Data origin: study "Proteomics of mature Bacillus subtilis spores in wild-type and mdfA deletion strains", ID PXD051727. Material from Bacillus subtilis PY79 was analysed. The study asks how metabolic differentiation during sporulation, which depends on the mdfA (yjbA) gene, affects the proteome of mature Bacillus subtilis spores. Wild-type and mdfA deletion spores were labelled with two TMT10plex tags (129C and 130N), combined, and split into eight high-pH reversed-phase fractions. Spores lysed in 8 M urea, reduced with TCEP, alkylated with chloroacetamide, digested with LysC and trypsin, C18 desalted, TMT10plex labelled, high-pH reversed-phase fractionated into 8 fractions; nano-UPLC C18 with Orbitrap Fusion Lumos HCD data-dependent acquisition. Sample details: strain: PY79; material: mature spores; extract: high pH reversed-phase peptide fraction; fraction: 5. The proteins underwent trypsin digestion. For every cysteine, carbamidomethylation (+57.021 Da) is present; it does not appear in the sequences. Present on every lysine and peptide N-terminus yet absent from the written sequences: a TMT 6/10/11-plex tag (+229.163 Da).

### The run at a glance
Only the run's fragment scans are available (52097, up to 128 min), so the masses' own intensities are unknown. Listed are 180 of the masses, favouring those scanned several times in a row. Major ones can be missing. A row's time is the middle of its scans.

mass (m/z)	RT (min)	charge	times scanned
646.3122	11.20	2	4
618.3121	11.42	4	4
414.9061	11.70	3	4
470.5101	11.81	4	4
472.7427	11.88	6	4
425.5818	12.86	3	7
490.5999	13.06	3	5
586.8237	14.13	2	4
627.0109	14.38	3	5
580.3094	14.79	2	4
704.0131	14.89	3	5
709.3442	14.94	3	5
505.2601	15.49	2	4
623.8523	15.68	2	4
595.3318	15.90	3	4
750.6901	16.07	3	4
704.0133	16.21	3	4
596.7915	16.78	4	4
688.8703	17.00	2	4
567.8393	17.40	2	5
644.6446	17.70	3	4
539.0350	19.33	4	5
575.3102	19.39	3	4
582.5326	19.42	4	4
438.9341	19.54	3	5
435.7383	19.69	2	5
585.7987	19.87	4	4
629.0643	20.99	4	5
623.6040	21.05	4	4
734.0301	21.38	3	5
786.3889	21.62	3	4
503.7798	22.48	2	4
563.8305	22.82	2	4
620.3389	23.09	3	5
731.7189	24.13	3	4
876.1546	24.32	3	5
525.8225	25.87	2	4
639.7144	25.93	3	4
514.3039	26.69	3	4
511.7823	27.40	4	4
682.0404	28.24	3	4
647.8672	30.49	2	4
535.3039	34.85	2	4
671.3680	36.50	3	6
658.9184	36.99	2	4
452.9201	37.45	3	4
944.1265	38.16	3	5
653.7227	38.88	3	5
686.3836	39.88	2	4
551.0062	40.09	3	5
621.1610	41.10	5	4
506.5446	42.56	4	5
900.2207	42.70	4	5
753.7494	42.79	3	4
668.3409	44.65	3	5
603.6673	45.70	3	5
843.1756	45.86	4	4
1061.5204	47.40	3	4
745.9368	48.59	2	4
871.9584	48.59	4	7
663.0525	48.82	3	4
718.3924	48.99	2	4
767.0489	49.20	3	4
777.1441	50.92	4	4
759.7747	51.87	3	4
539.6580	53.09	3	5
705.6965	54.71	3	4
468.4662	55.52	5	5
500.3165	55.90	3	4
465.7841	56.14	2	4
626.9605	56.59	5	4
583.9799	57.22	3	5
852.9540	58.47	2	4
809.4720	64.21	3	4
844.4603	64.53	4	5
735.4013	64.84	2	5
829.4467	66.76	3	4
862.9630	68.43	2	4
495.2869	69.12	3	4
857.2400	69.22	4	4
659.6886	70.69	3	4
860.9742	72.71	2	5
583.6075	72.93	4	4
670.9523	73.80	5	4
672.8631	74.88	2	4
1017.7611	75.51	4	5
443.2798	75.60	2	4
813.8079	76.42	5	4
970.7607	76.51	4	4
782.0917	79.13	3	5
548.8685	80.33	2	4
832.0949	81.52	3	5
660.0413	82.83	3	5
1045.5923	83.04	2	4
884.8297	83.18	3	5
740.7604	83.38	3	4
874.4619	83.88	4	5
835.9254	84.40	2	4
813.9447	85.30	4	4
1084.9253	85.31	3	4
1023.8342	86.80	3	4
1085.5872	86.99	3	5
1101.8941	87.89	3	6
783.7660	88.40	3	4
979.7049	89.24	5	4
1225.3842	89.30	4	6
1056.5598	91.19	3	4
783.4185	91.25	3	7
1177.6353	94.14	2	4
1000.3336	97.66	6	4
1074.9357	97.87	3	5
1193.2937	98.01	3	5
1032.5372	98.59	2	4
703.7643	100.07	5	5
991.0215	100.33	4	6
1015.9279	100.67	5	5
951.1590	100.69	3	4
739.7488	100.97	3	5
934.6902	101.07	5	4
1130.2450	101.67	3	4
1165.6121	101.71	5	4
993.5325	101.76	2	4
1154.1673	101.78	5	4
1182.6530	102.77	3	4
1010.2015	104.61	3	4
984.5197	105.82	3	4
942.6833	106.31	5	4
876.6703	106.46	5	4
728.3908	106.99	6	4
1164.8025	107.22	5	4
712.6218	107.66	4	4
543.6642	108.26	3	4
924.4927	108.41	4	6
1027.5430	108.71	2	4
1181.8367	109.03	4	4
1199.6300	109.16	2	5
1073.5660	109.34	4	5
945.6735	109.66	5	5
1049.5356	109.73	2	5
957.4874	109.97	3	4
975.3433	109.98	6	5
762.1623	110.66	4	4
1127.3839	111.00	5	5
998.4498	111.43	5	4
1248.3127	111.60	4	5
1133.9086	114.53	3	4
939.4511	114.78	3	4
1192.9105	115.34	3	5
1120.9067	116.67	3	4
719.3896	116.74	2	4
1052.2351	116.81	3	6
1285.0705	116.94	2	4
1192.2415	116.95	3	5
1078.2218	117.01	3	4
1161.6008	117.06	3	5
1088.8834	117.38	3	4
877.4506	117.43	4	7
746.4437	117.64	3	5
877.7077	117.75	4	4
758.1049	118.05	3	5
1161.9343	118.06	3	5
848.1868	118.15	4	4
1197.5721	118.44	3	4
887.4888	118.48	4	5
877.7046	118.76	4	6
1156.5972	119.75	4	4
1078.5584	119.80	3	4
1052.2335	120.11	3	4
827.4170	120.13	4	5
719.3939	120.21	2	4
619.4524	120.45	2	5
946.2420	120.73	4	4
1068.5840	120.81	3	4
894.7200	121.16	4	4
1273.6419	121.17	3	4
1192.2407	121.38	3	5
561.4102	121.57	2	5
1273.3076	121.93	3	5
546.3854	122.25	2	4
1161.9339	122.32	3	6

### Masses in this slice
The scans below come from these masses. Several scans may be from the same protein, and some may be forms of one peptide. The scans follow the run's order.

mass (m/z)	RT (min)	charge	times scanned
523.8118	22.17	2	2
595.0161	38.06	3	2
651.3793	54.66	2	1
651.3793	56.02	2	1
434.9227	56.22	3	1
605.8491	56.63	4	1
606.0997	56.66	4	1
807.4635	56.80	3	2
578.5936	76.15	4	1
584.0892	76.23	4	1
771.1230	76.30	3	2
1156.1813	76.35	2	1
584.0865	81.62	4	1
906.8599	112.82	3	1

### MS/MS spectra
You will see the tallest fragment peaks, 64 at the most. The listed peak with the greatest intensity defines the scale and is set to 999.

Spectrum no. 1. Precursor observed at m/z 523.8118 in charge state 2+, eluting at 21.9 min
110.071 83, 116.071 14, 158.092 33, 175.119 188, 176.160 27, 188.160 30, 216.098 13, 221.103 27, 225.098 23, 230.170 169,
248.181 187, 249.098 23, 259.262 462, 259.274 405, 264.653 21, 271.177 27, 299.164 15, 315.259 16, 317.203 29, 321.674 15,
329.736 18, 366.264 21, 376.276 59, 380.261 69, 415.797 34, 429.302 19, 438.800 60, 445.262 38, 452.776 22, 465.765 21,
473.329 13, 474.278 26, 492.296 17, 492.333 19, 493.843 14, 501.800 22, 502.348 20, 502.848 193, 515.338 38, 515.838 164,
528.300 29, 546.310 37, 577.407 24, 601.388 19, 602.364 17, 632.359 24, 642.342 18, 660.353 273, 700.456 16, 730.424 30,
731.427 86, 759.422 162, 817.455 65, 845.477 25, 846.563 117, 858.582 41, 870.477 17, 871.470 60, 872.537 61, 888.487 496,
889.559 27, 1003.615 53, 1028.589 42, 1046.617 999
Peak identities: 175.119 -> y1 +R, 602.364 -> y5, 730.424 -> y6 +Q, 317.203 -> b1 +S, 445.262 -> b2 +Q, 546.310 -> b3 +T, 660.353 -> b4 +N, 759.422 -> b5 +V, 158.092 -> y1-NH3, 271.177 -> y2-NH3, 528.300 -> b3-H2O, 642.342 -> b4-H2O, 632.359 -> a4, 731.427 -> a5, 1046.617 -> precursor, 230.170 -> intact tag
Peptide call: SQTNVLR [99%]

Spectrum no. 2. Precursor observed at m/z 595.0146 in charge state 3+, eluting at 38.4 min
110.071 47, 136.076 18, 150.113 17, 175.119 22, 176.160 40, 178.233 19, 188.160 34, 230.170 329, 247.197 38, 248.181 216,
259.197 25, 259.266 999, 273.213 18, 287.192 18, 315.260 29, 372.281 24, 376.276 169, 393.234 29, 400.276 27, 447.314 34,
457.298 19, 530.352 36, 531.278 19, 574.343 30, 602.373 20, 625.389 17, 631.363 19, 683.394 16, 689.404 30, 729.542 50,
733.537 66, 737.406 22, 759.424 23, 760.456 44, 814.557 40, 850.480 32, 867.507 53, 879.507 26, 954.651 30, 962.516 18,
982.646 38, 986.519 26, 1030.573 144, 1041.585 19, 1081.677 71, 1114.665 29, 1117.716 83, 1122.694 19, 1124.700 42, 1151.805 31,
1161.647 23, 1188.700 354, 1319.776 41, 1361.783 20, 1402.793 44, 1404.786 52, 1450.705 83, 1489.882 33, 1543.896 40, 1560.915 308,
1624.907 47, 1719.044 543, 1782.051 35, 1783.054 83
Peak identities: 376.276 -> y1 +K, 814.557 -> b4, 982.646 -> b6 +PA, 574.343 -> y3-CH4SO, 737.406 -> y4-CH4SO, 962.516 -> y7-CH4SO, 729.542 -> a3, 954.651 -> a6, 136.076 -> imm Y, 230.170 -> intact tag
Peptide call: KGIGPAYM[Oxidation]DK [90%]

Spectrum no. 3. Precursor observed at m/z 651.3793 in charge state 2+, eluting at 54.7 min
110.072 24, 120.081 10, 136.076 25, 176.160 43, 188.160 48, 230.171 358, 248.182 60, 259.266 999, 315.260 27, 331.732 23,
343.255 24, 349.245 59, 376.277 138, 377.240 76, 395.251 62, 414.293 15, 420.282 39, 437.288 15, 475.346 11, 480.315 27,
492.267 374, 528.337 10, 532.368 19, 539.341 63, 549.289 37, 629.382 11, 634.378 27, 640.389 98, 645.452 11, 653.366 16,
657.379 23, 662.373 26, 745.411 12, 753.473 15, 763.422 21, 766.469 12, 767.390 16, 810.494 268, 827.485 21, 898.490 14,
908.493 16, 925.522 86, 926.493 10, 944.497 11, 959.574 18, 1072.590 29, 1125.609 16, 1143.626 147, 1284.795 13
Peak identities: 376.277 -> y1 +K, 539.341 -> y2 +Y, 640.389 -> y3 +T, 753.473 -> y4 +I, 810.494 -> y5 +G, 925.522 -> y6 +D, 377.240 -> b1 +F, 492.267 -> b2 +D, 549.289 -> b3 +G, 662.373 -> b4 +I, 763.422 -> b5 +T, 926.493 -> b6 +Y, 908.493 -> y6-NH3, 745.411 -> b5-H2O, 349.245 -> a1, 634.378 -> a4, 898.490 -> a6, 120.081 -> imm F, 136.076 -> imm Y, 230.171 -> intact tag
Peptide call: FDGITYK [99%]
Probably mixed in: LANELGVK/2 at m/z 651.41, with 414.293 -> b2, 475.346 -> y2, 528.337 -> b3, 532.368 -> y3, 645.452 -> y4, 657.379 -> b4, 827.485 -> b6, 959.574 -> y7

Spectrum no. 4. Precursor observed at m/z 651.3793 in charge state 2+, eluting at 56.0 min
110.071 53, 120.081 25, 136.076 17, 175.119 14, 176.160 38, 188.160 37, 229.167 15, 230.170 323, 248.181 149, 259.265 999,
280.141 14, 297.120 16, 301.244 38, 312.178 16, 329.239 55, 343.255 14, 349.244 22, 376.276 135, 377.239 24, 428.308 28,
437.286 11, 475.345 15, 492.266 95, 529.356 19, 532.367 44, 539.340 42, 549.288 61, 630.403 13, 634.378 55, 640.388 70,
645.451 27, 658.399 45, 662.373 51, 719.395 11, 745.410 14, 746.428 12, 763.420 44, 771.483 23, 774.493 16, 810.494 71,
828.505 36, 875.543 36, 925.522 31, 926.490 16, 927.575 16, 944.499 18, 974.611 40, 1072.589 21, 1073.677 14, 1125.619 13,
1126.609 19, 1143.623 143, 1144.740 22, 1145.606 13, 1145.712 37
The same precursor as scan 3. Recurring here: scan 3's b4, b5, b6, y1, y2, y3, y5 and y6.
Peak identities: 376.276 -> y1 +K, 539.340 -> y2 +Y, 640.388 -> y3 +T, 810.494 -> y5 +GI, 925.522 -> y6 +D, 377.239 -> b1 +F, 492.266 -> b2 +D, 549.288 -> b3 +G, 662.373 -> b4 +I, 763.420 -> b5 +T, 926.490 -> b6 +Y, 745.410 -> b5-H2O, 349.244 -> a1, 634.378 -> a4, 120.081 -> imm F, 136.076 -> imm Y, 230.170 -> intact tag
Peptide call: FDGITYK [99%]
Probably mixed in: VVTELGVK/2 at m/z 651.92, with 428.308 -> b2, 475.345 -> y2, 529.356 -> b3, 532.367 -> y3, 645.451 -> y4, 658.399 -> b4, 771.483 -> b5, 774.493 -> y5, 828.505 -> b6, 875.543 -> y6, 927.575 -> b7, 974.611 -> y7

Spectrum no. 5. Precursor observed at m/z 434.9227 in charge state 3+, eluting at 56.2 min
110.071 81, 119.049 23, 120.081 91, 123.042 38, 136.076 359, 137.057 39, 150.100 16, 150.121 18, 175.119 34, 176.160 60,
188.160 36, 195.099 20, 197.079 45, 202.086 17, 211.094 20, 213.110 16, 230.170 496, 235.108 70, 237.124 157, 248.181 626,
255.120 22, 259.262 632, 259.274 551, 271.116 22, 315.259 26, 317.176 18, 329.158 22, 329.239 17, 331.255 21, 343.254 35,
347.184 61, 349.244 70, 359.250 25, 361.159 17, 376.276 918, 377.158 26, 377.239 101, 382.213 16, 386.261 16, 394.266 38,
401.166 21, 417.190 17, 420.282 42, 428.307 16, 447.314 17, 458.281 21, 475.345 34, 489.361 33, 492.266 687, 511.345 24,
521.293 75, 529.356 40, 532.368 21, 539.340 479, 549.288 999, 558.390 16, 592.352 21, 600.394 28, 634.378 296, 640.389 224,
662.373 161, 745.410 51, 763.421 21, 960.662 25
Peak identities: 376.276 -> y1 +K, 539.340 -> y2 +Y, 640.389 -> y3 +T, 377.239 -> b1 +F, 492.266 -> b2 +D, 549.288 -> b3 +G, 662.373 -> b4 +I, 763.421 -> b5 +T, 359.250 -> y1-NH3, 745.410 -> b5-H2O, 349.244 -> a1, 521.293 -> a3, 634.378 -> a4, 120.081 -> imm F, 136.076 -> imm Y, 230.170 -> intact tag
Peptide call: FDGITYK at M+1 [99%]

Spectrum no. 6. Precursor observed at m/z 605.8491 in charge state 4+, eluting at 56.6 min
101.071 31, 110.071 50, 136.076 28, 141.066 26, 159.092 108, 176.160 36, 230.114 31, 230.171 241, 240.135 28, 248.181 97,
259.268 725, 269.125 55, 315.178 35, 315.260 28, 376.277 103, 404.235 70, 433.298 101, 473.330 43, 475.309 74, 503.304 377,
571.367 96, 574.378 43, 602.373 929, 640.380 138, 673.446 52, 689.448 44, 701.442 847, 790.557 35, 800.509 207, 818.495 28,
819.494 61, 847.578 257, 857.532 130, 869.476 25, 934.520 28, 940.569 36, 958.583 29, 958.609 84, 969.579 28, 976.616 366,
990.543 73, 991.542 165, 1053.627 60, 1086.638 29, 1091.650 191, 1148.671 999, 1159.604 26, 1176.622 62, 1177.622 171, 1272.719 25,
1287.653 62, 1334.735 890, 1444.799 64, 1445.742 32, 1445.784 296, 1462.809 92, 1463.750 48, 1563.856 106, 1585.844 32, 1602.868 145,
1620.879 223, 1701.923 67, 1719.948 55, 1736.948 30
Peak identities: 376.277 -> y1 +K, 433.298 -> y2 +G, 790.557 -> y3 +K, 847.578 -> y4 +G, 976.616 -> y5 +E, 1091.650 -> y6 +D, 1148.671 -> y7 +G, 1462.809 -> y9 +QW, 1563.856 -> y10 +T, 1620.879 -> y11 +G, 1719.948 -> y12 +V, 404.235 -> b2 +SS, 503.304 -> b3 +V, 602.373 -> b4 +V, 701.442 -> b5 +V, 800.509 -> b6 +V, 857.532 -> b7 +G, 958.583 -> b8 +T, 1086.638 -> b9 +Q, 1272.719 -> b10 +W, 958.609 -> y5-H2O, 1444.799 -> y9-H2O, 1445.784 -> y9-NH3, 1602.868 -> y11-H2O, 1701.923 -> y12-H2O, 940.569 -> b8-H2O, 475.309 -> a3, 574.378 -> a4, 673.446 -> a5, 230.114 -> int. TQ, 101.071 -> imm Q, 159.092 -> imm W, 230.171 -> intact tag
Peptide call: SSVVVVGTQWGDEGKGK [99%]

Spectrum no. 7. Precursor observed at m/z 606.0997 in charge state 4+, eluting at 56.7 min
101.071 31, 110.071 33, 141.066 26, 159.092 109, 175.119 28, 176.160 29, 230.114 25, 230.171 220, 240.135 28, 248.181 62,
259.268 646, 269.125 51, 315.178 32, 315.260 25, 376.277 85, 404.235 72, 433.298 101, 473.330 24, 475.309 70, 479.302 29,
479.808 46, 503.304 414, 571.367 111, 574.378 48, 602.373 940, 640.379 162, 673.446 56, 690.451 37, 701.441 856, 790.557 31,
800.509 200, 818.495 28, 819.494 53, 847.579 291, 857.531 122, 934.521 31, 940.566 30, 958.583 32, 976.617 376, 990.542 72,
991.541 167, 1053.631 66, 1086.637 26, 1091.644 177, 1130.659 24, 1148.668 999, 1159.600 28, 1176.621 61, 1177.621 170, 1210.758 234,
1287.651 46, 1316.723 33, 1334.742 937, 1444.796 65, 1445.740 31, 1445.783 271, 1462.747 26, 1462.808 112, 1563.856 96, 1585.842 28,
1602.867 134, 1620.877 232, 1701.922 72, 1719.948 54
Peak identities: 376.277 -> y1 +K, 433.298 -> y2 +G, 790.557 -> y3 +K, 847.579 -> y4 +G, 976.617 -> y5 +E, 1091.644 -> y6 +D, 1148.668 -> y7 +G, 1334.742 -> y8 +W, 1462.808 -> y9 +Q, 1563.856 -> y10 +T, 1620.877 -> y11 +G, 1719.948 -> y12 +V, 404.235 -> b2 +SS, 503.304 -> b3 +V, 602.373 -> b4 +V, 701.441 -> b5 +V, 800.509 -> b6 +V, 857.531 -> b7 +G, 958.583 -> b8 +T, 1086.637 -> b9 +Q, 479.808 -> y5-H2O^2+, 1130.659 -> y7-H2O, 1444.796 -> y9-H2O, 1445.783 -> y9-NH3, 1602.867 -> y11-H2O, 1701.922 -> y12-H2O, 940.566 -> b8-H2O, 475.309 -> a3, 574.378 -> a4, 673.446 -> a5, 230.114 -> int. TQ, 101.071 -> imm Q, 159.092 -> imm W, 230.171 -> intact tag
Peptide call: SSVVVVGTQWGDEGKGK at M+1 [99%]

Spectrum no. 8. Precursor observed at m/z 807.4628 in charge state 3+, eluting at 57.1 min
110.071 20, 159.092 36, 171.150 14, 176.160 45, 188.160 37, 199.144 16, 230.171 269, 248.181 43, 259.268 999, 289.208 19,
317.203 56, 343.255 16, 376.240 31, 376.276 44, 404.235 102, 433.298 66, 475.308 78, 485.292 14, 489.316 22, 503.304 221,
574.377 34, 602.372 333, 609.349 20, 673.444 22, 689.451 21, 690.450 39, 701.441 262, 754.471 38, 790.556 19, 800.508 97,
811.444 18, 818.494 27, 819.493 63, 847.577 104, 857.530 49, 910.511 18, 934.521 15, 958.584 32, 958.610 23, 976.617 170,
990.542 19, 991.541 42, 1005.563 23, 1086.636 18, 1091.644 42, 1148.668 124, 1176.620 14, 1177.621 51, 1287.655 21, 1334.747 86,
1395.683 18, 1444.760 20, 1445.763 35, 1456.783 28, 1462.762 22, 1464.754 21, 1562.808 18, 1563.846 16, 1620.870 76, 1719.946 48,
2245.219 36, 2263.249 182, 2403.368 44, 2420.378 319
Same neutral mass as scan 6, in a different charge state and at about the same time. The peaks in common include that scan's y3, y4, y5, y6, y7, y10, y11 and y12.
Peak identities: 376.276 -> y1 +K, 433.298 -> y2 +G, 790.556 -> y3 +K, 847.577 -> y4 +G, 976.617 -> y5 +E, 1091.644 -> y6 +D, 1148.668 -> y7 +G, 1334.747 -> y8 +W, 1563.846 -> y10 +TQ, 1620.870 -> y11 +G, 1719.946 -> y12 +V, 317.203 -> b1 +S, 404.235 -> b2 +S, 503.304 -> b3 +V, 602.372 -> b4 +V, 701.441 -> b5 +V, 800.508 -> b6 +V, 857.530 -> b7 +G, 958.584 -> b8 +T, 1086.636 -> b9 +Q, 1444.760 -> b12 +WGD, 958.610 -> y5-H2O, 485.292 -> b3-H2O, 289.208 -> a1, 376.240 -> a2, 475.308 -> a3, 574.377 -> a4, 673.444 -> a5, 2420.378 -> precursor, 171.150 -> int. VV-CO, 199.144 -> int. VV, 159.092 -> imm W, 230.171 -> intact tag, 1445.763 -> b12 M+1
Peptide call: SSVVVVGTQWGDEGKGK [99%]

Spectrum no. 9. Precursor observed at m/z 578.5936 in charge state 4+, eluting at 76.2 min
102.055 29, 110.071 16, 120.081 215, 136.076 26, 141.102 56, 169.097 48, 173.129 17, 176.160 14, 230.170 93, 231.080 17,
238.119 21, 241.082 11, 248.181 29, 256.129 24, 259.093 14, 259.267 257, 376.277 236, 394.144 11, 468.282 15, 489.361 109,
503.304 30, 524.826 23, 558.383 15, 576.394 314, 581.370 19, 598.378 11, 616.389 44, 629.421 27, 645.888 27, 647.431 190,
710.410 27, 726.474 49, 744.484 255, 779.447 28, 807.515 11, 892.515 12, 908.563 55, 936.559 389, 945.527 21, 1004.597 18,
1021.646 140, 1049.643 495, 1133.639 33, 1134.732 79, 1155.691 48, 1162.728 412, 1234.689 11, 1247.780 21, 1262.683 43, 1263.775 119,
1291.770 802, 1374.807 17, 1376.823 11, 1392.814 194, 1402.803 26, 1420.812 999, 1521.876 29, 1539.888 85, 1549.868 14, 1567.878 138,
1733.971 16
Peak identities: 376.277 -> y1 +K, 489.361 -> y2 +L, 576.394 -> y3 +S, 647.431 -> y4 +A, 744.484 -> y5 +P, 807.515 -> b3 +YKG, 936.559 -> b4 +E, 1049.643 -> b5 +I, 1162.728 -> b6 +I, 1291.770 -> b7 +E, 1420.812 -> b8 +E, 1567.878 -> b9 +F, 558.383 -> y3-H2O, 629.421 -> y4-H2O, 726.474 -> y5-H2O, 1402.803 -> b8-H2O, 1549.868 -> b9-H2O, 908.563 -> a4, 1021.646 -> a5, 1134.732 -> a6, 1263.775 -> a7, 1392.814 -> a8, 1539.888 -> a9, 141.102 -> int. PA-CO, 169.097 -> int. PA, 238.119 -> int. PAS-H2O, 241.082 -> int. EE-H2O, 256.129 -> int. PAS, 259.093 -> int. EE, 102.055 -> imm E, 120.081 -> imm F, 136.076 -> imm Y, 230.170 -> intact tag
Peptide call: YKGEIIEEFPASLK [99%]

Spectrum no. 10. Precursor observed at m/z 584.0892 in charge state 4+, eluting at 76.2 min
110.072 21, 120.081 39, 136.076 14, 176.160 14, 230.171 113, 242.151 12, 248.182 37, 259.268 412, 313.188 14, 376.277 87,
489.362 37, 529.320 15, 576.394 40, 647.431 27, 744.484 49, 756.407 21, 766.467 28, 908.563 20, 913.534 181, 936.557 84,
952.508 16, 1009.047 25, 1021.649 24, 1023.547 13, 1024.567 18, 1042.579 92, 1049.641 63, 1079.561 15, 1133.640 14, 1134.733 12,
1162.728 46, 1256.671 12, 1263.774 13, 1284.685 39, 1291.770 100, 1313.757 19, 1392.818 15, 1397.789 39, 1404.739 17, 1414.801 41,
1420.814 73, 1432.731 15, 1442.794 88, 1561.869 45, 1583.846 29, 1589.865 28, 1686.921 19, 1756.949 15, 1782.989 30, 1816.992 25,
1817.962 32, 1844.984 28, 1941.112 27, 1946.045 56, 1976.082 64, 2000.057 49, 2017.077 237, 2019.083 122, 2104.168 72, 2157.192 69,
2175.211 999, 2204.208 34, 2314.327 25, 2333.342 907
Relative to scan 9, this peptide measures about 21.98 Da heavier. The peaks in common include scan 9's b5, b6, b7, y1, y2, y3, y4 and y5. Shifted by that mass: scan 9's b8 to 1442.794, b9 to 1589.865.
Peak identities: 376.277 -> y1 +K, 489.362 -> y2 +L, 576.394 -> y3 +S, 647.431 -> y4 +A, 744.484 -> y5 +P, 1042.579 -> y7 +E[Cation:Na]F, 1397.789 -> y10 +IIE, 1583.846 -> y12 +GE, 1941.112 -> y13 +K, 936.557 -> b4, 1049.641 -> b5 +I, 1162.728 -> b6 +I, 1291.770 -> b7 +E, 1442.794 -> b8 +E[Cation:Na], 1589.865 -> b9 +F, 1686.921 -> b10 +P, 1844.984 -> b12 +AS, 1024.567 -> y7-H2O, 908.563 -> a4, 1021.649 -> a5, 1134.733 -> a6, 1263.774 -> a7, 1414.801 -> a8, 1561.869 -> a9, 1816.992 -> a12, 2333.342 -> precursor, 120.081 -> imm F, 136.076 -> imm Y, 230.171 -> intact tag
Peptide call: YKGEIIEEFPASLK plus a sodium ion in place of a proton (+21.982 Da), site not determined [90%]

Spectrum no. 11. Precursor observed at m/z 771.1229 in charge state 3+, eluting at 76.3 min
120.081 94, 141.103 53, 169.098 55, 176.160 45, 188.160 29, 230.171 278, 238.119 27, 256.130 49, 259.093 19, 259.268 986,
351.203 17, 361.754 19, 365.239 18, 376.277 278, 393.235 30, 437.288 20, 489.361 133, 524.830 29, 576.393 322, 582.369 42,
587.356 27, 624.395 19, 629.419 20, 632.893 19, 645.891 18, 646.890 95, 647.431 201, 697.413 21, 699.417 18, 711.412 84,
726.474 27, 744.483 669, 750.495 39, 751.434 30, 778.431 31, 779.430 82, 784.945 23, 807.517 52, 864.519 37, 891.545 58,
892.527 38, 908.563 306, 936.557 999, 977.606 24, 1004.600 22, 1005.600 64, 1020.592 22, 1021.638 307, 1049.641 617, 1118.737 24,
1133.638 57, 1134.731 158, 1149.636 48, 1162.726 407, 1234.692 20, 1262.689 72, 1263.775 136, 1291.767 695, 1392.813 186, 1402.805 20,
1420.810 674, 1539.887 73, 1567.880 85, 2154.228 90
The same neutral mass as scan 9, at another charge and at about the same time. Shared peaks include scan 9's b7, b8, b9, y1, y2, y3, y4 and y5.
Peak identities: 376.277 -> y1 +K, 489.361 -> y2 +L, 576.393 -> y3 +S, 647.431 -> y4 +A, 744.483 -> y5 +P, 891.545 -> y6 +F, 1020.592 -> y7 +E, 1149.636 -> y8 +E, 393.235 -> b1 +Y, 750.495 -> b2 +K, 807.517 -> b3 +G, 936.557 -> b4 +E, 1049.641 -> b5 +I, 1162.726 -> b6 +I, 1291.767 -> b7 +E, 1420.810 -> b8 +E, 1567.880 -> b9 +F, 629.419 -> y4-H2O, 726.474 -> y5-H2O, 1402.805 -> b8-H2O, 365.239 -> a1, 908.563 -> a4, 1134.731 -> a6, 1263.775 -> a7, 1392.813 -> a8, 1539.887 -> a9, 141.103 -> int. PA-CO, 169.098 -> int. PA, 238.119 -> int. PAS-H2O, 256.130 -> int. PAS, 259.093 -> int. EE, 120.081 -> imm F, 230.171 -> intact tag
Peptide call: YKGEIIEEFPASLK [99%]

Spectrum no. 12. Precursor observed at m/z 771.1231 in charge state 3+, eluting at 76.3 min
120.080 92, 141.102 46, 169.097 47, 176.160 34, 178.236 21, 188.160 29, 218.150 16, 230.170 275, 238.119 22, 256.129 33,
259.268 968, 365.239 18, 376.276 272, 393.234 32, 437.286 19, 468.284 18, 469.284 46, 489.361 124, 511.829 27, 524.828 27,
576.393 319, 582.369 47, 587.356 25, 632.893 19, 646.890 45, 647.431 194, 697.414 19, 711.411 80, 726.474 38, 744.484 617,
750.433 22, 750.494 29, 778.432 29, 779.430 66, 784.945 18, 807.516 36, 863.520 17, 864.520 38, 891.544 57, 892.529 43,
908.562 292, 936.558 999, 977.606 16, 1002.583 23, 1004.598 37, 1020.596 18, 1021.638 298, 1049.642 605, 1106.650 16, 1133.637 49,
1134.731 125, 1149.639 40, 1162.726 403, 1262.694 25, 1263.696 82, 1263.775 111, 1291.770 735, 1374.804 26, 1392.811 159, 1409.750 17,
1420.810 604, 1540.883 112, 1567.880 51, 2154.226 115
Same precursor as scan 11 and at about the same time. The peaks in common include that scan's y1, y2, y3, y4, y5, y6, y7 and y8.
Peak identities: 376.276 -> y1 +K, 489.361 -> y2 +L, 576.393 -> y3 +S, 647.431 -> y4 +A, 744.484 -> y5 +P, 891.544 -> y6 +F, 1020.596 -> y7 +E, 1149.639 -> y8 +E, 393.234 -> b1 +Y, 750.494 -> b2 +K, 807.516 -> b3 +G, 936.558 -> b4 +E, 1049.642 -> b5 +I, 1162.726 -> b6 +I, 1291.770 -> b7 +E, 1420.810 -> b8 +E, 1567.880 -> b9 +F, 726.474 -> y5-H2O, 1002.583 -> y7-H2O, 365.239 -> a1, 908.562 -> a4, 1134.731 -> a6, 1263.775 -> a7, 1392.811 -> a8, 141.102 -> int. PA-CO, 169.097 -> int. PA, 238.119 -> int. PAS-H2O, 256.129 -> int. PAS, 120.080 -> imm F, 230.170 -> intact tag
Peptide call: YKGEIIEEFPASLK [99%]

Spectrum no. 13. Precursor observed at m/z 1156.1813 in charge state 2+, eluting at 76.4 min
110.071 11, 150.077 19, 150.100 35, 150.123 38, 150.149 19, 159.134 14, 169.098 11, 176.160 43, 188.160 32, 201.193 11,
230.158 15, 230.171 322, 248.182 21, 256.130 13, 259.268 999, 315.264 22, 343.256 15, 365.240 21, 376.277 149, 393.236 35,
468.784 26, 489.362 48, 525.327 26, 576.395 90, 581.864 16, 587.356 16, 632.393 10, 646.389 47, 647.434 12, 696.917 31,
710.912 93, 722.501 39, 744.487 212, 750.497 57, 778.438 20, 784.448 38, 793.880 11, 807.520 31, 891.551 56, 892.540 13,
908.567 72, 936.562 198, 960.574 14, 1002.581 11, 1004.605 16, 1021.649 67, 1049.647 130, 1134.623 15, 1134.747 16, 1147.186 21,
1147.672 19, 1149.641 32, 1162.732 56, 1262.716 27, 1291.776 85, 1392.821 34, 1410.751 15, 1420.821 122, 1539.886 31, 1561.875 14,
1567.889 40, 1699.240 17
Same neutral mass as scan 12, in a different charge state and at about the same time. Recurring here: scan 12's b9, y1, y2, y3, y4, y5, y6 and y8.
Peak identities: 376.277 -> y1 +K, 489.362 -> y2 +L, 576.395 -> y3 +S, 647.434 -> y4 +A, 744.487 -> y5 +P, 891.551 -> y6 +F, 1149.641 -> y8 +EE, 1561.875 -> y12, 393.236 -> b1 +Y, 750.497 -> b2 +K, 807.520 -> b3 +G, 936.562 -> b4 +E, 1049.647 -> b5 +I, 1162.732 -> b6 +I, 1291.776 -> b7 +E, 646.389 -> b7^2+, 1420.821 -> b8 +E, 710.912 -> b8^2+, 1567.889 -> b9 +F, 784.448 -> b9^2+, 1002.581 -> y7-H2O, 365.240 -> a1, 722.501 -> a2, 908.567 -> a4, 1021.649 -> a5, 1392.821 -> a8, 1539.886 -> a9, 1147.186 -> precursor-H2O^2+, 1147.672 -> precursor-NH3^2+, 169.098 -> int. PA, 256.130 -> int. PAS, 230.171 -> intact tag
Peptide call: YKGEIIEEFPASLK [99%]

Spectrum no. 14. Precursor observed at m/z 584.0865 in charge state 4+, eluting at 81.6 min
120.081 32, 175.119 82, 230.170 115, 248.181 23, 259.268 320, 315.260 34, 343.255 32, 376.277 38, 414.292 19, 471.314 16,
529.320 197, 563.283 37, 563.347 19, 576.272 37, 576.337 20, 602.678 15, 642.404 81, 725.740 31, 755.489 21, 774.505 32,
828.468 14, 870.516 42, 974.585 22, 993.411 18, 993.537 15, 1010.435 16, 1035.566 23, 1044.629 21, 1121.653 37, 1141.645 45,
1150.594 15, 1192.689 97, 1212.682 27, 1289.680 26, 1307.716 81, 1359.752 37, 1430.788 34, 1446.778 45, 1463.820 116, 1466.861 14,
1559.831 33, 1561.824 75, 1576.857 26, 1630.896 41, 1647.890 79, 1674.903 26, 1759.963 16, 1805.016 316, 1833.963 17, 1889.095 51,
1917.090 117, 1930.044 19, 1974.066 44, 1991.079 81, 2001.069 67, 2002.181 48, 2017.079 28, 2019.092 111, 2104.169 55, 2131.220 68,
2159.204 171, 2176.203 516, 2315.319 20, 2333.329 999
Peak identities: 175.119 -> y1 +R, 774.505 -> y4 +KLE, 974.585 -> y6 +AE, 1121.653 -> y7 +F, 1192.689 -> y8 +A, 1307.716 -> y9 +D, 1463.820 -> y10 +R, 1805.016 -> y13 +LLD, 1991.079 -> y15 +AD, 343.255 -> b1 +I, 414.292 -> b2 +A, 529.320 -> b3 +D, 642.404 -> b4 +L, 755.489 -> b5 +L, 870.516 -> b6 +D, 1141.645 -> b8 +RD, 1212.682 -> b9 +A, 1359.752 -> b10 +F, 1430.788 -> b11 +A, 1559.831 -> b12 +E, 1917.090 -> b13 +K, 2159.204 -> b15 +LE, 1561.824 -> y11-NH3, 1674.903 -> y12-NH3, 1974.066 -> y15-NH3, 315.260 -> a1, 1889.095 -> a13, 2131.220 -> a15, 2333.329 -> precursor, 120.081 -> imm F, 230.170 -> intact tag
Peptide call: IADLLDRDAFAEKLER [99%]

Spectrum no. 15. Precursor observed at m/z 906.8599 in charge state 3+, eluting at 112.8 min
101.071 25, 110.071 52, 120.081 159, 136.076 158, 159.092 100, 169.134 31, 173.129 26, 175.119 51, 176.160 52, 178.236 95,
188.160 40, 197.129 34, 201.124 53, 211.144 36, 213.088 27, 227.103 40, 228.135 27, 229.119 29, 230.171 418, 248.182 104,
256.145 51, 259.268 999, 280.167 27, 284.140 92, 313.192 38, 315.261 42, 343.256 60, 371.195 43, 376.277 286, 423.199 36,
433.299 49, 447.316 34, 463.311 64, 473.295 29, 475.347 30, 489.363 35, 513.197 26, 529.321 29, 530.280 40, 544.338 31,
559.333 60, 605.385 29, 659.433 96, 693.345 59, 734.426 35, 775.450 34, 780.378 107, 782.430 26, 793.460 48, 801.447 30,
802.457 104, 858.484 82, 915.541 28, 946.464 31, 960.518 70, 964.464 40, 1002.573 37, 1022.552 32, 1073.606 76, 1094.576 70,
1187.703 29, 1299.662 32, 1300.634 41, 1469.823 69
Peak identities: 376.277 -> y1 +K, 489.363 -> y2 +L, 473.295 -> b3 +VSG, 802.457 -> b6 +ITD, 915.541 -> b7 +L, 1002.573 -> b8 +S, 793.460 -> y13-NH3^2+, 230.171 -> intact tag
Peptide call: VSGITDLSLN[Deamidated]SIDVLAGIETLK at M+1 [50%]; else VSGITDLSLNSIDVLAGIETLK at M+2 [10%]
The extra dalton could be deamidation or an isotope peak.

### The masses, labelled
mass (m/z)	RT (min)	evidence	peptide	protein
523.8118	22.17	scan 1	SQTNVLR	purA
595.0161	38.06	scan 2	KGIGPAYM[Oxidation]DK	purA
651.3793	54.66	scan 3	FDGITYK	purA
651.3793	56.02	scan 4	FDGITYK	purA
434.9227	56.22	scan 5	FDGITYK at M+1	purA
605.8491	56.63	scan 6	SSVVVVGTQWGDEGKGK	purA
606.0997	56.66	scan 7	SSVVVVGTQWGDEGKGK at M+1	purA
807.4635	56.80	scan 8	SSVVVVGTQWGDEGKGK	purA
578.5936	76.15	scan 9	YKGEIIEEFPASLK	purA
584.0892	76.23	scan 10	YKGEIIEEFPASLK with a sodium ion in place of a proton (+21.982 Da); the site is not settled	purA
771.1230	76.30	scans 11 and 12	YKGEIIEEFPASLK	purA
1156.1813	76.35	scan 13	YKGEIIEEFPASLK	purA
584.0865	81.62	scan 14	IADLLDRDAFAEKLER	purA
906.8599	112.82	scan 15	VSGITDLSLN[Deamidated]SIDVLAGIETLK at M+1 (only a guess)	purA, if the peptide is right

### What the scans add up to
- Scans 1, 2, 3, 4, 5, 6, 7, 8, 9, 10, 11, 12, 13 and 14: 6 peptides of Adenylosuccinate synthetase (purA, P29726). These scans cover residues 2-18, 45-51, 130-139, 147-162, 348-361 and 418-424 of its 430 residues. Scan 15 may belong here too.